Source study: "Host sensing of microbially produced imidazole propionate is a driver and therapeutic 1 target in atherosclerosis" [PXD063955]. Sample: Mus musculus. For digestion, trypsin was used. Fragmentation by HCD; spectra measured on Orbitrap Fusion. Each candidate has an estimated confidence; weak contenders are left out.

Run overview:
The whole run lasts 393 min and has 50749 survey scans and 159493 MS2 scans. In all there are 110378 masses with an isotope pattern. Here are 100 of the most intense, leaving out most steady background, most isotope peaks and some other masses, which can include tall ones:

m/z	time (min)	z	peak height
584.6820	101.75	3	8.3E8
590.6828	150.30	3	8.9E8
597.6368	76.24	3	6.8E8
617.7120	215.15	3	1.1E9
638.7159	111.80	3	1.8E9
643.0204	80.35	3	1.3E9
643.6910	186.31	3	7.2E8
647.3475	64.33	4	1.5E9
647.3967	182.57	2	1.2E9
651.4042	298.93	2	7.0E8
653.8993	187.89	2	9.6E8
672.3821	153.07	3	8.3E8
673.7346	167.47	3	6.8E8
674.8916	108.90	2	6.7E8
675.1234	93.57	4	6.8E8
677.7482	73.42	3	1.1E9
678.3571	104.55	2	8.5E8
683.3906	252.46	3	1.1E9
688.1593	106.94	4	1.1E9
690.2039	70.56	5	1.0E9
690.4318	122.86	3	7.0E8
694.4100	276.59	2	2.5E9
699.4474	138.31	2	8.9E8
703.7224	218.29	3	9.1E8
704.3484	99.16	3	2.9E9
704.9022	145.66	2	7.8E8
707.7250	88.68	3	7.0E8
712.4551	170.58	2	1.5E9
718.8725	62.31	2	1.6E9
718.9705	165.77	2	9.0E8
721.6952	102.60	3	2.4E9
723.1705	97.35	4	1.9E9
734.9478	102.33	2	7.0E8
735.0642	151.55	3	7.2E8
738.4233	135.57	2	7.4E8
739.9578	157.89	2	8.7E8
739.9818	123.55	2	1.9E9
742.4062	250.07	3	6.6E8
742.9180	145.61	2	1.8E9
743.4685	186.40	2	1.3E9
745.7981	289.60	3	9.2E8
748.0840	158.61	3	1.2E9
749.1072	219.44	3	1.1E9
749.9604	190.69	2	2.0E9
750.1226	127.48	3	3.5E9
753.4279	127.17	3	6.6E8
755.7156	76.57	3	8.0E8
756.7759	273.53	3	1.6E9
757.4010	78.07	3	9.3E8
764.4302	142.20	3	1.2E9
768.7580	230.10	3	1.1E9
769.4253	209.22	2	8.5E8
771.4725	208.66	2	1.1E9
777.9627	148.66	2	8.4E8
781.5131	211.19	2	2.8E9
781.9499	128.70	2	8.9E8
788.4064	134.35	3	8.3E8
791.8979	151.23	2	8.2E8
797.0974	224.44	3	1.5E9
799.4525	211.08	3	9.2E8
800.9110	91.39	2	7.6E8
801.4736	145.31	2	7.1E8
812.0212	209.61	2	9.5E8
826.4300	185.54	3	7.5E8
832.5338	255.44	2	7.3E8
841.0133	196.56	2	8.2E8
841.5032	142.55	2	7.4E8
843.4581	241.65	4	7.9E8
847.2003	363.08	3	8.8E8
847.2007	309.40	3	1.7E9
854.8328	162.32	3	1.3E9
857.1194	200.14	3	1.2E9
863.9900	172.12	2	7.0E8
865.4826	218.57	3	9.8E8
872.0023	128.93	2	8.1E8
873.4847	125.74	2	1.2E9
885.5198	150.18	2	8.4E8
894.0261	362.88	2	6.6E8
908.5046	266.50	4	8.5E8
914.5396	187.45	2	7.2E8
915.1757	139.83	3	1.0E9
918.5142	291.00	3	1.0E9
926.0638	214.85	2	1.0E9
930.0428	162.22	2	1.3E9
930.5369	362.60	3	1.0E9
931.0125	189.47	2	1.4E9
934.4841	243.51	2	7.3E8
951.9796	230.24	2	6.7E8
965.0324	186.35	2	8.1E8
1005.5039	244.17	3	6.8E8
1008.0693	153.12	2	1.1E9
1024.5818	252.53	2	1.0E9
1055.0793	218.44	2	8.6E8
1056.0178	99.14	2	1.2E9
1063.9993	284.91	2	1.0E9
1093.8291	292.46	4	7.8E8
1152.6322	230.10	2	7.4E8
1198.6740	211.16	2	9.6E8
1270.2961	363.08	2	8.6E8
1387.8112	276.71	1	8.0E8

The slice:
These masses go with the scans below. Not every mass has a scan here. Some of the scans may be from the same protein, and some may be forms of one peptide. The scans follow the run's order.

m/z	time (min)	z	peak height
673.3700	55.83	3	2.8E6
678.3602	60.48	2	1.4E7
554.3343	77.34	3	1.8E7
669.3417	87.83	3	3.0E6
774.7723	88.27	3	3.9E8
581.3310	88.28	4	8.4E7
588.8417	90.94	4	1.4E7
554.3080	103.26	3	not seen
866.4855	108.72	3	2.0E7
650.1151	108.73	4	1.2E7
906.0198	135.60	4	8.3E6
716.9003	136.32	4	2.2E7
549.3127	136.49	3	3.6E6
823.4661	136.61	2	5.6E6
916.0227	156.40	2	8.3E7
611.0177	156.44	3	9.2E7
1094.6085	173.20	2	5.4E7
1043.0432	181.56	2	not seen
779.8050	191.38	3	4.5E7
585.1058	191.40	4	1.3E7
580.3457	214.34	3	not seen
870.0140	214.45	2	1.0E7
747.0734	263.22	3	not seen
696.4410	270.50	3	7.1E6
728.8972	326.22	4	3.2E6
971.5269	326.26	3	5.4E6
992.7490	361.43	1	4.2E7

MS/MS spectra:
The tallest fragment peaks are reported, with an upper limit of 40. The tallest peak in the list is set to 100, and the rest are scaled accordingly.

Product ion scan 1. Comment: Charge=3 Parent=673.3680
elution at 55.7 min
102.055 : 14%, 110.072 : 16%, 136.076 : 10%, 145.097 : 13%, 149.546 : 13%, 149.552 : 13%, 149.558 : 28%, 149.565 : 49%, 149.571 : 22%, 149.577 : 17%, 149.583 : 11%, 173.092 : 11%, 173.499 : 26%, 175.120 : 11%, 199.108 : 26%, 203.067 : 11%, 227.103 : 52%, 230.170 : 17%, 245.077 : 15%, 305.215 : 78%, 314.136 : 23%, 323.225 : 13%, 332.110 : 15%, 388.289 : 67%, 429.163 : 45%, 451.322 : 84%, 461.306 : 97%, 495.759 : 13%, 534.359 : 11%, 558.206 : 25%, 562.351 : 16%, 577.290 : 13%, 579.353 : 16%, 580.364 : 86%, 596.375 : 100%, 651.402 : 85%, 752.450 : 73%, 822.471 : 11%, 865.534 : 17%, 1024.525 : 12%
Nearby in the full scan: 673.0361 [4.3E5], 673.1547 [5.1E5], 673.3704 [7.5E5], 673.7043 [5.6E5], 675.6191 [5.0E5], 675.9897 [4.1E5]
Peak labels: [(451.322, "y1+ +K[TMTpro]"), (580.364, "y2+ +E"), (651.402, "y3+ +A"), (752.450, "y4+ +T"), (865.534, "y5+ +L"), (596.375, "b2+ +YK[TMTpro]"), (822.471, "b4+ +PE"), (1024.525, "b6+ +SD"), (577.290, "b7++ +E"), (562.351, "y2-H2O+"), (579.353, "b2-NH3+"), (145.097, "internal TA-CO"), (173.092, "internal TA"), (199.108, "internal PE-CO"), (203.067, "internal SD"), (227.103, "internal PE"), (245.077, "internal DE"), (314.136, "internal PES"), (332.110, "internal ESD"), (429.163, "internal PESD"), (558.206, "internal PESDE"), (102.055, "imm E"), (136.076, "imm Y"), (305.215, "tag ion")]
Best hit: YK[TMTpro]PESDELTAEK[TMTpro] (prob. 99%)
Source protein: Protein disulfide-isomerase (P4hb, P09103)

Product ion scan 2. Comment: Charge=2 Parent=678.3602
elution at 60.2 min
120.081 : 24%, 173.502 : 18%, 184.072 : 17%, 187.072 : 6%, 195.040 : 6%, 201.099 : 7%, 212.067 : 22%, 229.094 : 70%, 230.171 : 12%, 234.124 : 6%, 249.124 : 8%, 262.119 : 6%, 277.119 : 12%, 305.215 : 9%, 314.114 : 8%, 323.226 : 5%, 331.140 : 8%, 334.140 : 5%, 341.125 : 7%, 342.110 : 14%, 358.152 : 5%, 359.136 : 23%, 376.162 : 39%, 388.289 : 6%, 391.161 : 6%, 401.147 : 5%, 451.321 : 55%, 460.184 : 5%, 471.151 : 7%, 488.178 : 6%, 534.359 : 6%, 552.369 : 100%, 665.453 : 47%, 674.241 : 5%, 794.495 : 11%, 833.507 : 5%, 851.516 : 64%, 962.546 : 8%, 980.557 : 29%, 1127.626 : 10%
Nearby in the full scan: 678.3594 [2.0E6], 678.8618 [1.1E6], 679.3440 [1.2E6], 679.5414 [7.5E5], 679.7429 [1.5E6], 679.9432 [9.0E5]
Peak labels: [(451.321, "y1+ +K[TMTpro]"), (552.369, "y2+ +T"), (665.453, "y3+ +I"), (794.495, "y4+ +E"), (851.516, "y5+ +G"), (980.557, "y6+ +E"), (1127.626, "y7+ +F"), (229.094, "b2+ +NN"), (376.162, "b3+ +F"), (534.359, "y2-H2O+"), (833.507, "y5-H2O+"), (962.546, "y6-H2O+"), (212.067, "b2-NH3+"), (358.152, "b3-H2O+"), (359.136, "b3-NH3+"), (488.178, "b4-NH3+"), (674.241, "b6-NH3+"), (201.099, "a2+"), (187.072, "internal EG"), (234.124, "internal NF-CO"), (249.124, "internal FE-CO"), (262.119, "internal NF"), (277.119, "internal FE"), (334.140, "internal FEG"), (391.161, "internal NFE"), (120.081, "imm F"), (305.215, "tag ion")]
Best hit: NNFEGEITK[TMTpro] (prob. 99%)
Source protein: Protein disulfide-isomerase (P4hb, P09103)

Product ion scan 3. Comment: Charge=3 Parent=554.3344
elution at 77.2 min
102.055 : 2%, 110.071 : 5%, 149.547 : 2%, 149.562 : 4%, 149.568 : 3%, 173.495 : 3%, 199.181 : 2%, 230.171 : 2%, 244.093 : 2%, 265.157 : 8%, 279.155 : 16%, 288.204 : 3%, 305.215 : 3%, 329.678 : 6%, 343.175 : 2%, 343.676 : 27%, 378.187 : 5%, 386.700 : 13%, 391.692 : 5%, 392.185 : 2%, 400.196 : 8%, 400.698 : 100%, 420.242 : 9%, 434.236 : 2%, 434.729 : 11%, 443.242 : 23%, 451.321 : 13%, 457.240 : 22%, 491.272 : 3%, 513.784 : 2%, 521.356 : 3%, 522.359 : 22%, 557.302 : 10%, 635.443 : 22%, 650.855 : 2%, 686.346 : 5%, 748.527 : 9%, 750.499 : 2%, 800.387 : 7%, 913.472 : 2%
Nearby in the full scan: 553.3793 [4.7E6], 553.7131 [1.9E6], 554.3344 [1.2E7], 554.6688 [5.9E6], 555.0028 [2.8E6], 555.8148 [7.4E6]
Peak labels: [(451.321, "y1+ +K[TMTpro]"), (522.359, "y2+ +A"), (635.443, "y3+ +I"), (748.527, "y4+ +I"), (420.242, "b1+ +[TMTpro]-D"), (557.302, "b2+ +H"), (279.155, "b2++"), (686.346, "b3+ +E"), (343.676, "b3++"), (800.387, "b4+ +N"), (400.698, "b4++"), (913.472, "b5+ +I"), (457.240, "b5++"), (513.784, "b6++ +I"), (391.692, "b4-H2O++"), (392.185, "b4-NH3++"), (244.093, "internal EN"), (102.055, "imm E"), (110.071, "imm H"), (305.215, "tag ion")]
Best hit: [TMTpro]-DHENIIIAK[TMTpro] (prob. 99%)
Source protein: Protein disulfide-isomerase (P4hb, P09103)

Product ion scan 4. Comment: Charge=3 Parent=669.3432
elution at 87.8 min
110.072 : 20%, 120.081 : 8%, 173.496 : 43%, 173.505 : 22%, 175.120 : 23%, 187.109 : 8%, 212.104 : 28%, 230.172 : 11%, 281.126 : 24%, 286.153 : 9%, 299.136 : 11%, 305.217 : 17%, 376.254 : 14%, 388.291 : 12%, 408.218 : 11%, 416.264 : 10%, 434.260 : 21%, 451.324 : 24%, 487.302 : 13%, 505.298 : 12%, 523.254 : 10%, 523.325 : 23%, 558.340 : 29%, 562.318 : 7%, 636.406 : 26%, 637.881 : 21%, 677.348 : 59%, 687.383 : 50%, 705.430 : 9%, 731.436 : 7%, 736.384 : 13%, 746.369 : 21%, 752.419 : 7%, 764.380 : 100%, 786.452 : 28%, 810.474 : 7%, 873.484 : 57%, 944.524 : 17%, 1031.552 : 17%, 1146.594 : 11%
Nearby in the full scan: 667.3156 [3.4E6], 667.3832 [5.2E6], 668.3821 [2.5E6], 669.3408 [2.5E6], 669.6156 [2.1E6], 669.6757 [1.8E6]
Peak labels: [(175.120, "y1+ +R"), (416.264, "y3+ +LQ"), (487.302, "y4+ +A"), (558.340, "y5+ +A"), (687.383, "y6+ +E"), (786.452, "y7+ +V"), (873.484, "y8+ +S"), (944.524, "y9+ +A"), (1031.552, "y10+ +S"), (434.260, "b1+ +[TMTpro]-E"), (505.298, "b2+ +A"), (562.318, "b3+ +G"), (677.348, "b4+ +D"), (764.380, "b5+ +S"), (286.153, "y2-NH3+"), (746.369, "b5-H2O+"), (736.384, "a5+"), (187.109, "internal SV"), (212.104, "internal PN"), (281.126, "internal SPN-H2O"), (299.136, "internal SPN"), (305.217, "tag ion")]
Best hit: [TMTpro]-EAGDSPNSASVEAALQR (prob. 99%)
Source protein: Integrator complex assembly factor BRAT1 (Brat1, Q8C3R1)

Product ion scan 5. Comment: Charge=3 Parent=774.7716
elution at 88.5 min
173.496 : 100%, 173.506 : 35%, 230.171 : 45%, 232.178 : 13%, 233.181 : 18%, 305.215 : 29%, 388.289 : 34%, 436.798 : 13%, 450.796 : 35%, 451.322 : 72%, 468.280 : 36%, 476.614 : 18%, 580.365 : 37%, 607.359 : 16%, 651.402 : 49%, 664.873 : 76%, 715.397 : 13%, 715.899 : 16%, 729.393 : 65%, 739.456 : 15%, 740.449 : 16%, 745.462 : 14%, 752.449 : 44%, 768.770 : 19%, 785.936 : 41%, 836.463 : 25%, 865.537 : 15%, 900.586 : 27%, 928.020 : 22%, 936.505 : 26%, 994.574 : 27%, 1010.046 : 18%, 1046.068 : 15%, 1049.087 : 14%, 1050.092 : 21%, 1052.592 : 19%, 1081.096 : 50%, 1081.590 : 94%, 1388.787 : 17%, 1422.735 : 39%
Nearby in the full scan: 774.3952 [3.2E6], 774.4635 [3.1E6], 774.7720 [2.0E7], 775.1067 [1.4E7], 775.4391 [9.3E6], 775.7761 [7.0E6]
Against scan 1, this peptide measures about 304.21 Da heavier. Shared peaks include that scan's y1+, y2+, y3+, y4+ and y5+. Shifted by that mass, divided by the ion's charge: scan 1's b2+ to 900.586, b7++ to 729.393.
Peak labels: [(451.322, "y1+ +K[TMTpro]"), (580.365, "y2+ +E"), (651.402, "y3+ +A"), (752.449, "y4+ +T"), (865.537, "y5+ +L"), (994.574, "y6+ +E"), (1422.735, "y10+"), (928.020, "y11++ +K[TMTpro]"), (468.280, "b1+ +[TMTpro]-Y"), (900.586, "b2+ +K[TMTpro]"), (450.796, "b2++"), (607.359, "b5++ +PES"), (664.873, "b6++ +D"), (729.393, "b7++ +E"), (785.936, "b8++ +L"), (836.463, "b9++ +T"), (936.505, "b11++ +AE"), (768.770, "precursor-H2O+++"), (305.215, "tag ion")]
Best hit: [TMTpro]-YK[TMTpro]PESDELTAEK[TMTpro] (prob. 99%)
Source protein: Protein disulfide-isomerase (P4hb, P09103)

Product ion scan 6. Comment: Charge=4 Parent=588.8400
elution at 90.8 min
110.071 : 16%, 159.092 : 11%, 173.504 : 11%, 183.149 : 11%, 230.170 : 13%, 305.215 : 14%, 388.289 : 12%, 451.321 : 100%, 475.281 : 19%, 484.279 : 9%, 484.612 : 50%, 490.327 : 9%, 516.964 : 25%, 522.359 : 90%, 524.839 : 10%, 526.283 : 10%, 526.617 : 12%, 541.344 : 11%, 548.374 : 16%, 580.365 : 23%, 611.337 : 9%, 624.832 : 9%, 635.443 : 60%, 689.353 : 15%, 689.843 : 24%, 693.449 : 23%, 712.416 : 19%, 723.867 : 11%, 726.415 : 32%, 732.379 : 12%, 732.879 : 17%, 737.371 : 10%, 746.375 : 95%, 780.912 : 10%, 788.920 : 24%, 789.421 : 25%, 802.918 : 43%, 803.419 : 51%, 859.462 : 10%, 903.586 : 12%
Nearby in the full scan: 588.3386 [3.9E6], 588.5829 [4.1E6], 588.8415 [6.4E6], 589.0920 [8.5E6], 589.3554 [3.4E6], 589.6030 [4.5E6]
Compared with scan 3, this peptide measures about 691.35 Da heavier. The peaks in common include scan 3's y1+, y2+ and y3+. Shifted by that mass, divided by the ion's charge: that scan's b2++ to 624.832 (b8++ here), b3++ to 689.353 (b9++ here), b4++ to 746.375 (b10++ here), b5++ to 802.918 (b11++ here), b6++ to 859.462 (b12++ here).
Peak labels: [(451.321, "y1+ +K[TMTpro]"), (522.359, "y2+ +A"), (635.443, "y3+ +I"), (624.832, "b8++"), (689.353, "b9++ +E"), (746.375, "b10++ +N"), (802.918, "b11++ +I"), (859.462, "b12++ +I"), (737.371, "b10-H2O++"), (110.071, "imm H"), (305.215, "tag ion"), (803.419, "b11++ isotope")]
Best hit: LGETYK[TMTpro]DHENIIIAK[TMTpro] (prob. 99%)
Source protein: Protein disulfide-isomerase (P4hb, P09103)

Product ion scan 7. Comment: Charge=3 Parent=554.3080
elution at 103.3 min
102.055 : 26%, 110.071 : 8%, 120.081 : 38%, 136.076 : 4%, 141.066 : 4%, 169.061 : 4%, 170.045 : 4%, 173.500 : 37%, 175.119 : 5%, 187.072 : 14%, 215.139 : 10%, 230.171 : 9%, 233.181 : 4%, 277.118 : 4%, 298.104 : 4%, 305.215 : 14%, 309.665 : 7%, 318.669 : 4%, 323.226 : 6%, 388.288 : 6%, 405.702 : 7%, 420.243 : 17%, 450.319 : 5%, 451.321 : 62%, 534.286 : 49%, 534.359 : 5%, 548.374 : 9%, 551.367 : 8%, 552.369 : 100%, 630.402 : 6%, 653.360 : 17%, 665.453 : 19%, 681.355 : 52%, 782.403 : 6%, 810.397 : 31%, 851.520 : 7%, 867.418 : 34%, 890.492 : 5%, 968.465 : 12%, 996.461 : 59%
Compared with scan 2, this peptide measures about 305.20 Da heavier. Recurring here: scan 2's y1+, y2+, y3+ and y5+. Moved by the same mass: that scan's b2+ to 534.286, b3+ to 681.355.
Peak labels: [(451.321, "y1+ +K[TMTpro]"), (552.369, "y2+ +T"), (665.453, "y3+ +I"), (851.520, "y5+ +GE"), (420.243, "b1+ +[TMTpro]-N[Deamidated]"), (534.286, "b2+ +N"), (681.355, "b3+ +F"), (810.397, "b4+ +E"), (867.418, "b5+ +G"), (996.461, "b6+ +E"), (534.359, "y2-H2O+"), (653.360, "a3+"), (782.403, "a4+"), (968.465, "a6+"), (169.061, "internal EG-H2O"), (187.072, "internal EG"), (215.139, "internal IT"), (277.118, "internal FE"), (102.055, "imm E"), (120.081, "imm F"), (305.215, "tag ion")]
Best hit: [TMTpro]-N[Deamidated]NFEGEITK[TMTpro] (prob. 98%)
Source protein: Protein disulfide-isomerase (P4hb, P09103)

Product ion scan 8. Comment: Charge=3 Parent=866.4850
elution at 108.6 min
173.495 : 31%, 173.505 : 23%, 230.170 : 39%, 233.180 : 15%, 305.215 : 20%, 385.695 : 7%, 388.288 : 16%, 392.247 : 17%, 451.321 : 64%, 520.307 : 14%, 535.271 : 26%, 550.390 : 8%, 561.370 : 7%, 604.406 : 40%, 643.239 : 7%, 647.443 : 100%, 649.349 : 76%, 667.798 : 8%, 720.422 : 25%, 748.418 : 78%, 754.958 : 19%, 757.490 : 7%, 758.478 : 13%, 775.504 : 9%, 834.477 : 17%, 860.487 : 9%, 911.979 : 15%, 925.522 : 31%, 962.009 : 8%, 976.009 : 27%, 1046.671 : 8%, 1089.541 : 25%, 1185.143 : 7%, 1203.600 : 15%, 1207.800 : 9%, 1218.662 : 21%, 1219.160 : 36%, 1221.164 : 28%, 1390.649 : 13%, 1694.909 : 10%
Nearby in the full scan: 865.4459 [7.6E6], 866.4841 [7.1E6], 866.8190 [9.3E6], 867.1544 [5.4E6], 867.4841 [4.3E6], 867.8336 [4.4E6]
Peak labels: [(451.321, "y1+ +K[TMTpro]"), (550.390, "y2+ +V"), (647.443, "y3+ +P"), (775.504, "y4+ +Q"), (1207.800, "y5+ +K[TMTpro]"), (604.406, "y5++"), (754.958, "y7++ +WD"), (925.522, "y10++ +PED"), (392.247, "b1+ +[TMTpro]-S"), (520.307, "b2+ +Q"), (649.349, "b3+ +E"), (748.418, "b4+ +V"), (1089.541, "b7+ +PED"), (1390.649, "b9+ +WD"), (911.979, "b10++ +K[TMTpro]"), (976.009, "b11++ +Q"), (757.490, "y4-H2O+"), (758.478, "y4-NH3+"), (720.422, "a4+"), (860.487, "precursor-H2O+++"), (561.370, "internal K[TMTpro]Q"), (643.239, "internal PEDWD"), (305.215, "tag ion")]
Best hit: [TMTpro]-SQEVPEDWDK[TMTpro]QPVK[TMTpro] (prob. 99%)
Source protein: Protein disulfide-isomerase (P4hb, P09103)

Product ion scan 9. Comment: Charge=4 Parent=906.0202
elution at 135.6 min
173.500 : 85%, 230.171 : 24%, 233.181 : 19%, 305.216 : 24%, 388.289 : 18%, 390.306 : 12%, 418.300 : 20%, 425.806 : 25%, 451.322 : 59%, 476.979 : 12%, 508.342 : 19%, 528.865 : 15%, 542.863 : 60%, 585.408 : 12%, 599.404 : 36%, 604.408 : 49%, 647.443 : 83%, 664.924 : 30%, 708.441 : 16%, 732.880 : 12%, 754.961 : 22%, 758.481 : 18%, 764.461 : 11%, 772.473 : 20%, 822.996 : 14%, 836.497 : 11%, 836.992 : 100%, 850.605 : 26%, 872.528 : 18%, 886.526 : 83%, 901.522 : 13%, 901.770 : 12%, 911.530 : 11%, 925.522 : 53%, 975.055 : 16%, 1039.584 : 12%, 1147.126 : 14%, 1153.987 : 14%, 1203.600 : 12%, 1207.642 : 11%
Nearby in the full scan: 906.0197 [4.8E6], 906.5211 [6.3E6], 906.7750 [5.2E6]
Relative to scan 8, this peptide measures about 1023.62 Da heavier. Recurring here: scan 8's y1+, y3+, y5++, y7++ and y10++.
Peak labels: [(451.322, "y1+ +K[TMTpro]"), (647.443, "y3+ +PV"), (604.408, "y5++ +K[TMTpro]Q"), (754.961, "y7++ +WD"), (925.522, "y10++ +PED"), (975.055, "y11++ +V"), (1039.584, "y12++ +E"), (1147.126, "y14++ +SQ"), (418.300, "b1+ +[TMTpro]-I"), (850.605, "b2+ +K[TMTpro]"), (425.806, "b2++"), (542.863, "b4++ +PH"), (599.404, "b5++ +L"), (664.924, "b6++ +M"), (708.441, "b7++ +S"), (772.473, "b8++ +Q"), (836.992, "b9++ +E"), (886.526, "b10++ +V"), (1207.642, "b15++"), (758.481, "y4-NH3+"), (390.306, "a1+"), (901.522, "precursor-H2O++++"), (901.770, "precursor-NH3++++"), (305.216, "tag ion")]
Best hit: [TMTpro]-IK[TMTpro]PHLMSQEVPEDWDK[TMTpro]QPVK[TMTpro] (prob. 99%)
Source protein: Protein disulfide-isomerase (P4hb, P09103)

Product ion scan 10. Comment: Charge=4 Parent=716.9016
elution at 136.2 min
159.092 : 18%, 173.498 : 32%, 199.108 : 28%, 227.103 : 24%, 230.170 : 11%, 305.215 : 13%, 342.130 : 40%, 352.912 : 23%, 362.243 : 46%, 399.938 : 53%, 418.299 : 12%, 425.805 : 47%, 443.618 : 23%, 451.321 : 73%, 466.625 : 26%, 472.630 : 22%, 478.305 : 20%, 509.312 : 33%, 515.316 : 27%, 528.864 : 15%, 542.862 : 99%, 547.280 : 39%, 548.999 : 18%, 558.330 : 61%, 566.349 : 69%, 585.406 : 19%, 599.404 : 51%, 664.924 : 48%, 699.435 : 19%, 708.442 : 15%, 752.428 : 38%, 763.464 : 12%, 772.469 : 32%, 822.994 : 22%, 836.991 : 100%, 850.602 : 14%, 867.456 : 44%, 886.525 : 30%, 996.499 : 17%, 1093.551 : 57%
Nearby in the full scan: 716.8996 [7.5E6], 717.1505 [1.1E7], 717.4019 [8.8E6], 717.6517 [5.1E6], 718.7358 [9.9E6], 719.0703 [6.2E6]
Against scan 9, the neutral mass is about 756.47 Da lighter. Shared peaks include scan 9's b4++, b5++, b6++, b7++, b8++, b9++, b10++ and y1+. Moved by the same mass, divided by the ion's charge: scan 9's y10++ to 547.280 (y6++ here).
Peak labels: [(451.321, "y1+ +K[TMTpro]"), (566.349, "y2+ +D"), (752.428, "y3+ +W"), (867.456, "y4+ +D"), (996.499, "y5+ +E"), (1093.551, "y6+ +P"), (547.280, "y6++"), (418.299, "b1+ +[TMTpro]-I"), (850.602, "b2+ +K[TMTpro]"), (425.805, "b2++"), (542.862, "b4++ +PH"), (362.243, "b4+++"), (599.404, "b5++ +L"), (399.938, "b5+++"), (664.924, "b6++ +M"), (443.618, "b6+++"), (708.442, "b7++ +S"), (472.630, "b7+++"), (772.469, "b8++ +Q"), (515.316, "b8+++"), (836.991, "b9++ +E"), (558.330, "b9+++"), (886.525, "b10++ +V"), (699.435, "b7-H2O++"), (763.464, "b8-H2O++"), (199.108, "internal PE-CO"), (227.103, "internal PE"), (342.130, "internal PED"), (159.092, "imm W"), (305.215, "tag ion")]
Best hit: [TMTpro]-IK[TMTpro]PHLMSQEVPEDWDK[TMTpro] (prob. 99%)
Source protein: Protein disulfide-isomerase (P4hb, P09103)

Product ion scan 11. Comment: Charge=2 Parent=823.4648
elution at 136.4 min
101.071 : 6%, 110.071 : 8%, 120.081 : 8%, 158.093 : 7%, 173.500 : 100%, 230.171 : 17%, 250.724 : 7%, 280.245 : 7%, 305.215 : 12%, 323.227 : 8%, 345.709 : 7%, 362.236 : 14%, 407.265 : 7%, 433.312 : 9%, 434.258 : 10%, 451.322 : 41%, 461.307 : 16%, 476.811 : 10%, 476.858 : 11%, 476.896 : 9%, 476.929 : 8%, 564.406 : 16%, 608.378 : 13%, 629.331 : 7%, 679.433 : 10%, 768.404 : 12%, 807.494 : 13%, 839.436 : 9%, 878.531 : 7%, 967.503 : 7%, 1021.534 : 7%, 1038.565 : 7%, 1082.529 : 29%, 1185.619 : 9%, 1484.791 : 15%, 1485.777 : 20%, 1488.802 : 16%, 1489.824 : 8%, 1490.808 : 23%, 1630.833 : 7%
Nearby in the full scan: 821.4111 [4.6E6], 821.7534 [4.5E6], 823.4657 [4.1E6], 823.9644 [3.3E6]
Peak labels: [(451.322, "y1+ +K[TMTpro]"), (564.406, "y2+ +L"), (679.433, "y3+ +D"), (807.494, "y5+ +GA"), (878.531, "y6+ +A"), (1038.565, "y7+ +C[Carbamidomethyl]"), (1185.619, "y8+ +F"), (362.236, "b1+ +[TMTpro]-G"), (461.307, "b2+ +V"), (608.378, "b3+ +F"), (768.404, "b4+ +C[Carbamidomethyl]"), (839.436, "b5+ +A"), (967.503, "b7+ +GA"), (1082.529, "b8+ +D"), (1021.534, "y7-NH3+"), (433.312, "a2+"), (120.081, "imm F"), (305.215, "tag ion")]
Best hit: [TMTpro]-GVFC[Carbamidomethyl]AGADLK[TMTpro] (prob. 99%)
Source protein: Enoyl-CoA hydratase domain-containing protein 2, mitochondrial (Echdc2, Q3TLP5)

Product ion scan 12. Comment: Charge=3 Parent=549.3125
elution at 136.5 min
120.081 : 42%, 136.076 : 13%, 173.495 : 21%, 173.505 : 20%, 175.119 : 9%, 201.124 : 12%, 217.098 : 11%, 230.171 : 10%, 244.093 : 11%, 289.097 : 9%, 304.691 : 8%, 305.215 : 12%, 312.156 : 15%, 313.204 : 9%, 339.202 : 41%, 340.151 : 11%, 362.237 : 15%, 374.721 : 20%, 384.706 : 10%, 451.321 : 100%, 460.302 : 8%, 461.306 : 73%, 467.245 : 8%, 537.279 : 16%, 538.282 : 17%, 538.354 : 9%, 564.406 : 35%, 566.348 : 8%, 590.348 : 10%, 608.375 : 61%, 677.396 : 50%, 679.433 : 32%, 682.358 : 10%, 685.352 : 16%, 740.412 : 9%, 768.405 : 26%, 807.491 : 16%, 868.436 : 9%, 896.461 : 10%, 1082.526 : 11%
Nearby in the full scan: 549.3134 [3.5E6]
Same neutral mass as scan 11, in a different charge state and at about the same time. The peaks in common include that scan's b2+, b3+, b4+, b8+, y1+, y2+, y3+ and y5+.
Peak labels: [(451.321, "y1+ +K[TMTpro]"), (564.406, "y2+ +L"), (679.433, "y3+ +D"), (807.491, "y5+ +GA"), (362.237, "b1+ +[TMTpro]-G"), (461.306, "b2+ +V"), (608.375, "b3+ +F"), (768.405, "b4+ +C[Carbamidomethyl]"), (896.461, "b6+ +AG"), (1082.526, "b8+ +AD"), (740.412, "a4+"), (244.093, "internal GAD"), (289.097, "internal C[Carbamidomethyl]AG"), (120.081, "imm F"), (305.215, "tag ion")]
Best hit: [TMTpro]-GVFC[Carbamidomethyl]AGADLK[TMTpro] (prob. 99%)
Source protein: Enoyl-CoA hydratase domain-containing protein 2, mitochondrial (Echdc2, Q3TLP5)

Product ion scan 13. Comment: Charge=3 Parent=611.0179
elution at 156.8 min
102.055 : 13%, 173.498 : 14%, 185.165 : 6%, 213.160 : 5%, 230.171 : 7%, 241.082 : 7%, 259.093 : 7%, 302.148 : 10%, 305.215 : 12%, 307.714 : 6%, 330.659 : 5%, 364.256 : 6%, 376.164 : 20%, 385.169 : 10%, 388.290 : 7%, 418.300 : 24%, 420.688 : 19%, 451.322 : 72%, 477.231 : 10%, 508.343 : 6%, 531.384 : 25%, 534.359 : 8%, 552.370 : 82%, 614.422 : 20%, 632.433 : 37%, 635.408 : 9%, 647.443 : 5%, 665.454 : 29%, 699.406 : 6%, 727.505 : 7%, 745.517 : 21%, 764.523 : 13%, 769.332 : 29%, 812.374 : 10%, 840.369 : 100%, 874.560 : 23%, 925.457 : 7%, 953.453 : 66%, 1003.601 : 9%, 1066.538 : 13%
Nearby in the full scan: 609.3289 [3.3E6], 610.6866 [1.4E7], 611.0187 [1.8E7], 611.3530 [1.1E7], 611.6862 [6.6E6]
Peak labels: [(451.322, "y1+ +K[TMTpro]"), (552.370, "y2+ +T"), (699.406, "y3+ +M[Oxidation]"), (418.300, "b1+ +[TMTpro]-L"), (531.384, "b2+ +I"), (632.433, "b3+ +T"), (745.517, "b4+ +L"), (874.560, "b5+ +E"), (1003.601, "b6+ +E"), (534.359, "y2-H2O+"), (635.408, "y3-CH4SO+"), (614.422, "b3-H2O+"), (727.505, "b4-H2O+"), (241.082, "internal EE-H2O"), (259.093, "internal EE"), (102.055, "imm E"), (305.215, "tag ion")]
Best hit: [TMTpro]-LITLEEEM[Oxidation]TK[TMTpro] (prob. 99%)
Source protein: Protein disulfide-isomerase (P4hb, P09103)
Likely co-fragmented peptide: [TMTpro]-C[Carbamidomethyl]C[Carbamidomethyl]SGAIIVLTK[TMTpro], 3+, precursor 610.68. Ions: y3+ 665.454, y4+ 764.523, b4+ 769.332, b5+ 840.369, b6+ 953.453, b7+ 1066.538

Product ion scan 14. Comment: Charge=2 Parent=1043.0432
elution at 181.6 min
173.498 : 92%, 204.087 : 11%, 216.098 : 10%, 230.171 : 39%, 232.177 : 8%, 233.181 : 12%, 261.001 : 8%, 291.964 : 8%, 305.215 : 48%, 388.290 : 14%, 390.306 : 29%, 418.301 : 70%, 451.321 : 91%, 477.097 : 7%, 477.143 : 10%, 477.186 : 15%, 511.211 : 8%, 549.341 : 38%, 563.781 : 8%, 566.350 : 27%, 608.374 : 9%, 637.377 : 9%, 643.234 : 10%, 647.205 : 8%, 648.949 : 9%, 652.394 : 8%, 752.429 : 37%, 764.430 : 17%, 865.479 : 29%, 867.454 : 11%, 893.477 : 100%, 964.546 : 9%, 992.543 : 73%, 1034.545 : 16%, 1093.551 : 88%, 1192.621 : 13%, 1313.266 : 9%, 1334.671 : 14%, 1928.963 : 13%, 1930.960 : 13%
Against scan 10, the neutral mass is about 779.51 Da lighter. Shared peaks include scan 10's b1+, y1+, y2+, y3+, y4+ and y6+.
Peak labels: [(451.321, "y1+ +K[TMTpro]"), (566.350, "y2+ +D"), (752.429, "y3+ +W"), (867.454, "y4+ +D"), (1093.551, "y6+ +PE"), (1192.621, "y7+ +V"), (418.301, "b1+ +[TMTpro]-L"), (549.341, "b2+ +M"), (764.430, "b4+ +SQ"), (893.477, "b5+ +E"), (992.543, "b6+ +V"), (390.306, "a1+"), (608.374, "a3+"), (865.479, "a5+"), (964.546, "a6+"), (216.098, "internal SQ"), (643.234, "internal PEDWD"), (305.215, "tag ion")]
Best hit: [TMTpro]-LMSQEVPEDWDK[TMTpro] (prob. 99%)
Source protein: Protein disulfide-isomerase (P4hb, P09103)

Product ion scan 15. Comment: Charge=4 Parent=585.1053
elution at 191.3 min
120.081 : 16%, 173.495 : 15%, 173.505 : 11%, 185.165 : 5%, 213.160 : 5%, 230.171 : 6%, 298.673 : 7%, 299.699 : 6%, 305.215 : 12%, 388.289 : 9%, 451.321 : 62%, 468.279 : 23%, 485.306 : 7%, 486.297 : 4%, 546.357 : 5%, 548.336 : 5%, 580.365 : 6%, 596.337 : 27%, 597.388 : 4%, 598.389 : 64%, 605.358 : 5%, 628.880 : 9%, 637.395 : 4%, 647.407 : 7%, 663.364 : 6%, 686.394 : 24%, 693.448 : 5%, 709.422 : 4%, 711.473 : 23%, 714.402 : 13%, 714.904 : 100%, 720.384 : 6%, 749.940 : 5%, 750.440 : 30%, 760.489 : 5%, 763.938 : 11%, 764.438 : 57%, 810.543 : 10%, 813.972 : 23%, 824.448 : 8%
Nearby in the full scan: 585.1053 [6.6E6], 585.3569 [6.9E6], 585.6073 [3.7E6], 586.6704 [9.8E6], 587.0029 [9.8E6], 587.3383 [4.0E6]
Peak labels: [(451.321, "y1+ +K[TMTpro]"), (598.389, "y2+ +F"), (299.699, "y2++"), (711.473, "y3+ +L"), (810.543, "y4+ +V"), (468.279, "b1+ +[TMTpro]-Y"), (596.337, "b2+ +Q"), (709.422, "b3+ +L"), (824.448, "b4+ +D"), (628.880, "b5++ +K[TMTpro]"), (686.394, "b6++ +D"), (714.904, "b7++ +G"), (764.438, "b8++ +V"), (813.972, "b9++ +V"), (185.165, "internal VL-CO"), (213.160, "internal VL"), (548.336, "internal DK[TMTpro]"), (605.358, "internal K[TMTpro]DG"), (663.364, "internal DK[TMTpro]D"), (720.384, "internal DK[TMTpro]DG"), (120.081, "imm F"), (305.215, "tag ion")]
Best hit: [TMTpro]-YQLDK[TMTpro]DGVVLFK[TMTpro] (prob. 99%)
Source protein: Protein disulfide-isomerase (P4hb, P09103)

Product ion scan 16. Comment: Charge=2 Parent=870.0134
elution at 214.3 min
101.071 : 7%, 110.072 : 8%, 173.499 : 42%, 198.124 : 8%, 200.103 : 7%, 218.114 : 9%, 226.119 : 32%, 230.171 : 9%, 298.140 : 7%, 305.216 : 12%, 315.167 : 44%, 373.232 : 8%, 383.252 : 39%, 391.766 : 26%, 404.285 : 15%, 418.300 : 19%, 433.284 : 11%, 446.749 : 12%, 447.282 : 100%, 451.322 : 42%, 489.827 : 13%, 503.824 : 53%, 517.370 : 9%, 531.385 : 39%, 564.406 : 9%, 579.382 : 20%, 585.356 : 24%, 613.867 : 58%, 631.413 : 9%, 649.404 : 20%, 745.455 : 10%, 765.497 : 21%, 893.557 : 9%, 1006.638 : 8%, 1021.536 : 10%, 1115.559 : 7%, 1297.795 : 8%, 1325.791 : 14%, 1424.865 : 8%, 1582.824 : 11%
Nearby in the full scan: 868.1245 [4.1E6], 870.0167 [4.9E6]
Peak labels: [(218.114, "y2+ +QA"), (315.167, "y3+ +P"), (418.300, "b1+ +[TMTpro]-L"), (531.385, "b2+ +L"), (765.497, "b4+ +PH"), (893.557, "b5+ +Q"), (1006.638, "b6+ +L"), (503.824, "b6++"), (585.356, "b7++ +Y"), (613.867, "b8++ +G"), (1325.791, "b9+ +V"), (1424.865, "b10+ +V"), (200.103, "y2-H2O+"), (298.140, "y3-NH3+"), (1297.795, "a9+"), (101.071, "imm Q"), (110.072, "imm H"), (305.216, "tag ion")]
Best hit: [TMTpro]-LLPHQLYGVVPQA (prob. 99%)
Source protein: DNA repair protein XRCC1 (Xrcc1, Q60596)

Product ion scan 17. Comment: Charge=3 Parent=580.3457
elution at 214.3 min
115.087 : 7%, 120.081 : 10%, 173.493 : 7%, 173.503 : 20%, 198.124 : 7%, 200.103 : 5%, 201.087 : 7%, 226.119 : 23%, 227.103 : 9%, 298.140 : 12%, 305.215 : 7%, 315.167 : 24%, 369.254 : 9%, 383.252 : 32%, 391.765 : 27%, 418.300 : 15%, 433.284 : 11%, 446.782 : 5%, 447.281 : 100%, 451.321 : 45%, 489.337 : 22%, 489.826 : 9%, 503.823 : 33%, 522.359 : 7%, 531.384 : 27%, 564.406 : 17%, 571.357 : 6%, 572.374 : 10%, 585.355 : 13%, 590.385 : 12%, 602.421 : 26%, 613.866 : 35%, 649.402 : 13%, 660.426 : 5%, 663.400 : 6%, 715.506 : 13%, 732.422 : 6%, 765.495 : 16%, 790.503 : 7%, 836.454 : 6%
Same neutral mass as scan 16, at another charge and at about the same time. Recurring here: scan 16's b1+, b2+, b4+, b6++, b7++, b8++ and y3+.
Peak labels: [(315.167, "y3+ +PQA"), (418.300, "b1+ +[TMTpro]-L"), (531.384, "b2+ +L"), (765.495, "b4+ +PH"), (383.252, "b4++"), (447.281, "b5++ +Q"), (503.823, "b6++ +L"), (585.355, "b7++ +Y"), (613.866, "b8++ +G"), (663.400, "b9++ +V"), (200.103, "y2-H2O+"), (201.087, "y2-NH3+"), (298.140, "y3-NH3+"), (198.124, "internal PQ-CO"), (226.119, "internal PQ"), (305.215, "tag ion")]
Best hit: [TMTpro]-LLPHQLYGVVPQA (prob. 99%)
Source protein: DNA repair protein XRCC1 (Xrcc1, Q60596)

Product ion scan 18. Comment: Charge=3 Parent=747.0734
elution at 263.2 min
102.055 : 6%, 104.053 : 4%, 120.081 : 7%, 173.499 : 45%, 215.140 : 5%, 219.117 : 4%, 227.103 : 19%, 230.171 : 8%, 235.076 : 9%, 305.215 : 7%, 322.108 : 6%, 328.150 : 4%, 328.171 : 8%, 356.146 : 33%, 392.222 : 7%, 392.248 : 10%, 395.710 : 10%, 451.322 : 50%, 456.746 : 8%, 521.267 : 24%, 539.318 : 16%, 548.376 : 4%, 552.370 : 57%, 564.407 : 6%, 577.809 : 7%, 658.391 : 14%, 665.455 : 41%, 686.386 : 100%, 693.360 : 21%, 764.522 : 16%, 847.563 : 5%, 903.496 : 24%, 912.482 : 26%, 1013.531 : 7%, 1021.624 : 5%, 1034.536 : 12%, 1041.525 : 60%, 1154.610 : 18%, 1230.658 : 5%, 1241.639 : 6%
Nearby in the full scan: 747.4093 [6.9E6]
Peak labels: [(451.322, "y1+ +K[TMTpro]"), (552.370, "y2+ +T"), (665.455, "y3+ +L"), (764.522, "y4+ +V"), (392.248, "b1+ +[TMTpro]-S"), (539.318, "b2+ +F"), (686.386, "b3+ +F"), (912.482, "b5+ +PE"), (1041.525, "b6+ +E"), (1154.610, "b7+ +I"), (1241.639, "b8+ +S"), (847.563, "y5-CH4SO+"), (1021.624, "y7-CH4SO+"), (658.391, "a3+"), (1013.531, "a6+"), (215.140, "internal LT"), (227.103, "internal PE"), (235.076, "internal SM[Oxidation]"), (322.108, "internal SSM[Oxidation]"), (356.146, "internal PEE"), (102.055, "imm E"), (104.053, "imm M"), (120.081, "imm F"), (305.215, "tag ion")]
Best hit: [TMTpro]-SFFPEEISSM[Oxidation]VLTK[TMTpro] (prob. 90%)
Source protein: Heat shock 70 kDa protein 1B (Hspa1b, P17879) (or a close relative)

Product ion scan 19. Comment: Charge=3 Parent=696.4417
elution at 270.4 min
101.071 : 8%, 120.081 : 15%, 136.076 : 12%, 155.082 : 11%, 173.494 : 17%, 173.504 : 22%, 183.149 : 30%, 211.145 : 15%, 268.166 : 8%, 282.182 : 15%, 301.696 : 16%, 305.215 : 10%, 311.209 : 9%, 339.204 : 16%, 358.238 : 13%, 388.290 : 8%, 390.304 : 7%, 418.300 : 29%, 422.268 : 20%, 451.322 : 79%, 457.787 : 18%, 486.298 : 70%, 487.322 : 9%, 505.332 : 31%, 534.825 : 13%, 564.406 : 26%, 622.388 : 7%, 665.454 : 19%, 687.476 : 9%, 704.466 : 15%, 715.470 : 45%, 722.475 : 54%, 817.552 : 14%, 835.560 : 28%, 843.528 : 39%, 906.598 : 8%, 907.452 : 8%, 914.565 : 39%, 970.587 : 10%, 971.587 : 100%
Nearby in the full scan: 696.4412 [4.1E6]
Peak labels: [(451.322, "y1+ +K[TMTpro]"), (564.406, "y2+ +L"), (665.454, "y3+ +T"), (722.475, "y4+ +G"), (835.560, "y5+ +L"), (906.598, "y6+ +A"), (418.300, "b1+ +[TMTpro]-L"), (505.332, "b2+ +S"), (715.470, "b4+ +PI"), (843.528, "b5+ +Q"), (914.565, "b6+ +A"), (971.587, "b7+ +G"), (704.466, "y4-H2O+"), (817.552, "y5-H2O+"), (487.322, "b2-H2O+"), (390.304, "a1+"), (687.476, "a4+"), (155.082, "internal GP"), (183.149, "internal PI-CO"), (211.145, "internal PI"), (268.166, "internal GPL"), (282.182, "internal PLA"), (339.204, "internal PIQ"), (101.071, "imm Q"), (305.215, "tag ion")]
Best hit: [TMTpro]-LSPIQAGPLALGTLK[TMTpro] (prob. 99%)
Source protein: Integrator complex assembly factor BRAT1 (Brat1, Q8C3R1)

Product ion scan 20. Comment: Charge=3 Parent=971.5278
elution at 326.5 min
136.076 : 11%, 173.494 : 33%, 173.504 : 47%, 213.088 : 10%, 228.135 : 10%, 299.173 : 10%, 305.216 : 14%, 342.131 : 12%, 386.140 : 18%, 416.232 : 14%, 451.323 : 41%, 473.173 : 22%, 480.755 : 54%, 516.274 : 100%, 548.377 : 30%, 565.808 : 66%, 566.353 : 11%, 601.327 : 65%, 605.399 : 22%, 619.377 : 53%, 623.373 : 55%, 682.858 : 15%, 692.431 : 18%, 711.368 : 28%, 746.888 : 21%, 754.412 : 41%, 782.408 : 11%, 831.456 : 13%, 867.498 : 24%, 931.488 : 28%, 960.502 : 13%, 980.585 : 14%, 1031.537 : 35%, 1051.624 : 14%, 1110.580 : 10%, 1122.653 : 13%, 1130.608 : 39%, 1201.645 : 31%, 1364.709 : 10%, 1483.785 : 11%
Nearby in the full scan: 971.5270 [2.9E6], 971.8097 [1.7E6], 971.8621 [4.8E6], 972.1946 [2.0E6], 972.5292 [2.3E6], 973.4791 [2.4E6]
Peak labels: [(451.323, "y1+ +K[TMTpro]"), (566.353, "y2+ +D"), (623.373, "y3+ +G"), (754.412, "y4+ +M"), (867.498, "y5+ +L"), (980.585, "y6+ +I"), (1051.624, "y7+ +A"), (1122.653, "y8+ +A"), (619.377, "b3+ +[TMTpro]-SIN"), (831.456, "b5+ +PD"), (960.502, "b6+ +E"), (1031.537, "b7+ +A"), (1130.608, "b8+ +V"), (1201.645, "b9+ +A"), (1364.709, "b10+ +Y"), (299.173, "internal AVQ"), (342.131, "internal PDE"), (136.076, "imm Y"), (305.216, "tag ion")]
Best hit: [TMTpro]-SINPDEAVAYGAAVQAAILMGDK[TMTpro] (prob. 99%)
Source protein: Heat shock 70 kDa protein 1B (Hspa1b, P17879) (or a close relative)

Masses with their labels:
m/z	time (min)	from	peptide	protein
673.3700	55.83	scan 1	YK[TMTpro]PESDELTAEK[TMTpro]	P4hb
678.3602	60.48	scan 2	NNFEGEITK[TMTpro]	P4hb
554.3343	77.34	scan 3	[TMTpro]-DHENIIIAK[TMTpro]	P4hb
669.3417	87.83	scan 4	[TMTpro]-EAGDSPNSASVEAALQR	Brat1
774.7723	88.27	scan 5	[TMTpro]-YK[TMTpro]PESDELTAEK[TMTpro]	P4hb
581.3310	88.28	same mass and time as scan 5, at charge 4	[TMTpro]-YK[TMTpro]PESDELTAEK[TMTpro]	P4hb
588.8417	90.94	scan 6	LGETYK[TMTpro]DHENIIIAK[TMTpro]	P4hb
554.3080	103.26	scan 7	[TMTpro]-N[Deamidated]NFEGEITK[TMTpro]	P4hb
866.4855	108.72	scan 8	[TMTpro]-SQEVPEDWDK[TMTpro]QPVK[TMTpro]	P4hb
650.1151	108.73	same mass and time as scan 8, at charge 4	[TMTpro]-SQEVPEDWDK[TMTpro]QPVK[TMTpro]	P4hb
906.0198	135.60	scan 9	[TMTpro]-IK[TMTpro]PHLMSQEVPEDWDK[TMTpro]QPVK[TMTpro]	P4hb
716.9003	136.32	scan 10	[TMTpro]-IK[TMTpro]PHLMSQEVPEDWDK[TMTpro]	P4hb
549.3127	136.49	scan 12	[TMTpro]-GVFC[Carbamidomethyl]AGADLK[TMTpro]	Echdc2
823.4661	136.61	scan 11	[TMTpro]-GVFC[Carbamidomethyl]AGADLK[TMTpro]	Echdc2
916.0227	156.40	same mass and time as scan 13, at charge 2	[TMTpro]-LITLEEEM[Oxidation]TK[TMTpro]	P4hb
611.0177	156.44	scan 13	[TMTpro]-LITLEEEM[Oxidation]TK[TMTpro]	P4hb
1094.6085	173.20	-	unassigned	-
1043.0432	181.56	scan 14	[TMTpro]-LMSQEVPEDWDK[TMTpro]	P4hb
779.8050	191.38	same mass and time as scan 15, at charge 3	[TMTpro]-YQLDK[TMTpro]DGVVLFK[TMTpro]	P4hb
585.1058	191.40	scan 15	[TMTpro]-YQLDK[TMTpro]DGVVLFK[TMTpro]	P4hb
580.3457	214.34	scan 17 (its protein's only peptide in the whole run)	[TMTpro]-LLPHQLYGVVPQA	Xrcc1 (rests on one peptide)
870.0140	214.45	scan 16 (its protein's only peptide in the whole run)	[TMTpro]-LLPHQLYGVVPQA	Xrcc1 (rests on one peptide)
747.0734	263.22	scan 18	[TMTpro]-SFFPEEISSM[Oxidation]VLTK[TMTpro]	Hspa1b (or a close relative)
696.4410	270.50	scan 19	[TMTpro]-LSPIQAGPLALGTLK[TMTpro]	Brat1
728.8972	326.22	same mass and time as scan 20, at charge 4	[TMTpro]-SINPDEAVAYGAAVQAAILMGDK[TMTpro]	Hspa1b (or a close relative)
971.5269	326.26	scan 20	[TMTpro]-SINPDEAVAYGAAVQAAILMGDK[TMTpro]	Hspa1b (or a close relative)
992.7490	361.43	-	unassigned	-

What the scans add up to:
- Scans 1, 2, 3, 5, 6, 7, 8, 9, 10, 13, 14 and 15: 10 peptides of Protein disulfide-isomerase (P4hb, P09103). These scans cover residues 198-209, 216-224, 319-340, 353-372 and 412-426 of its 509 residues.
- Scans 4 and 19: 2 peptides of Integrator complex assembly factor BRAT1 (Brat1, Q8C3R1). These scans cover residues 290-304 and 739-755 of its 822 residues.
- Scans 18 and 20: 2 peptides of Heat shock 70 kDa protein 1B (Hspa1b, P17879). These scans cover residues 113-126 and 362-384 of its 642 residues. Each could also come from a close relative.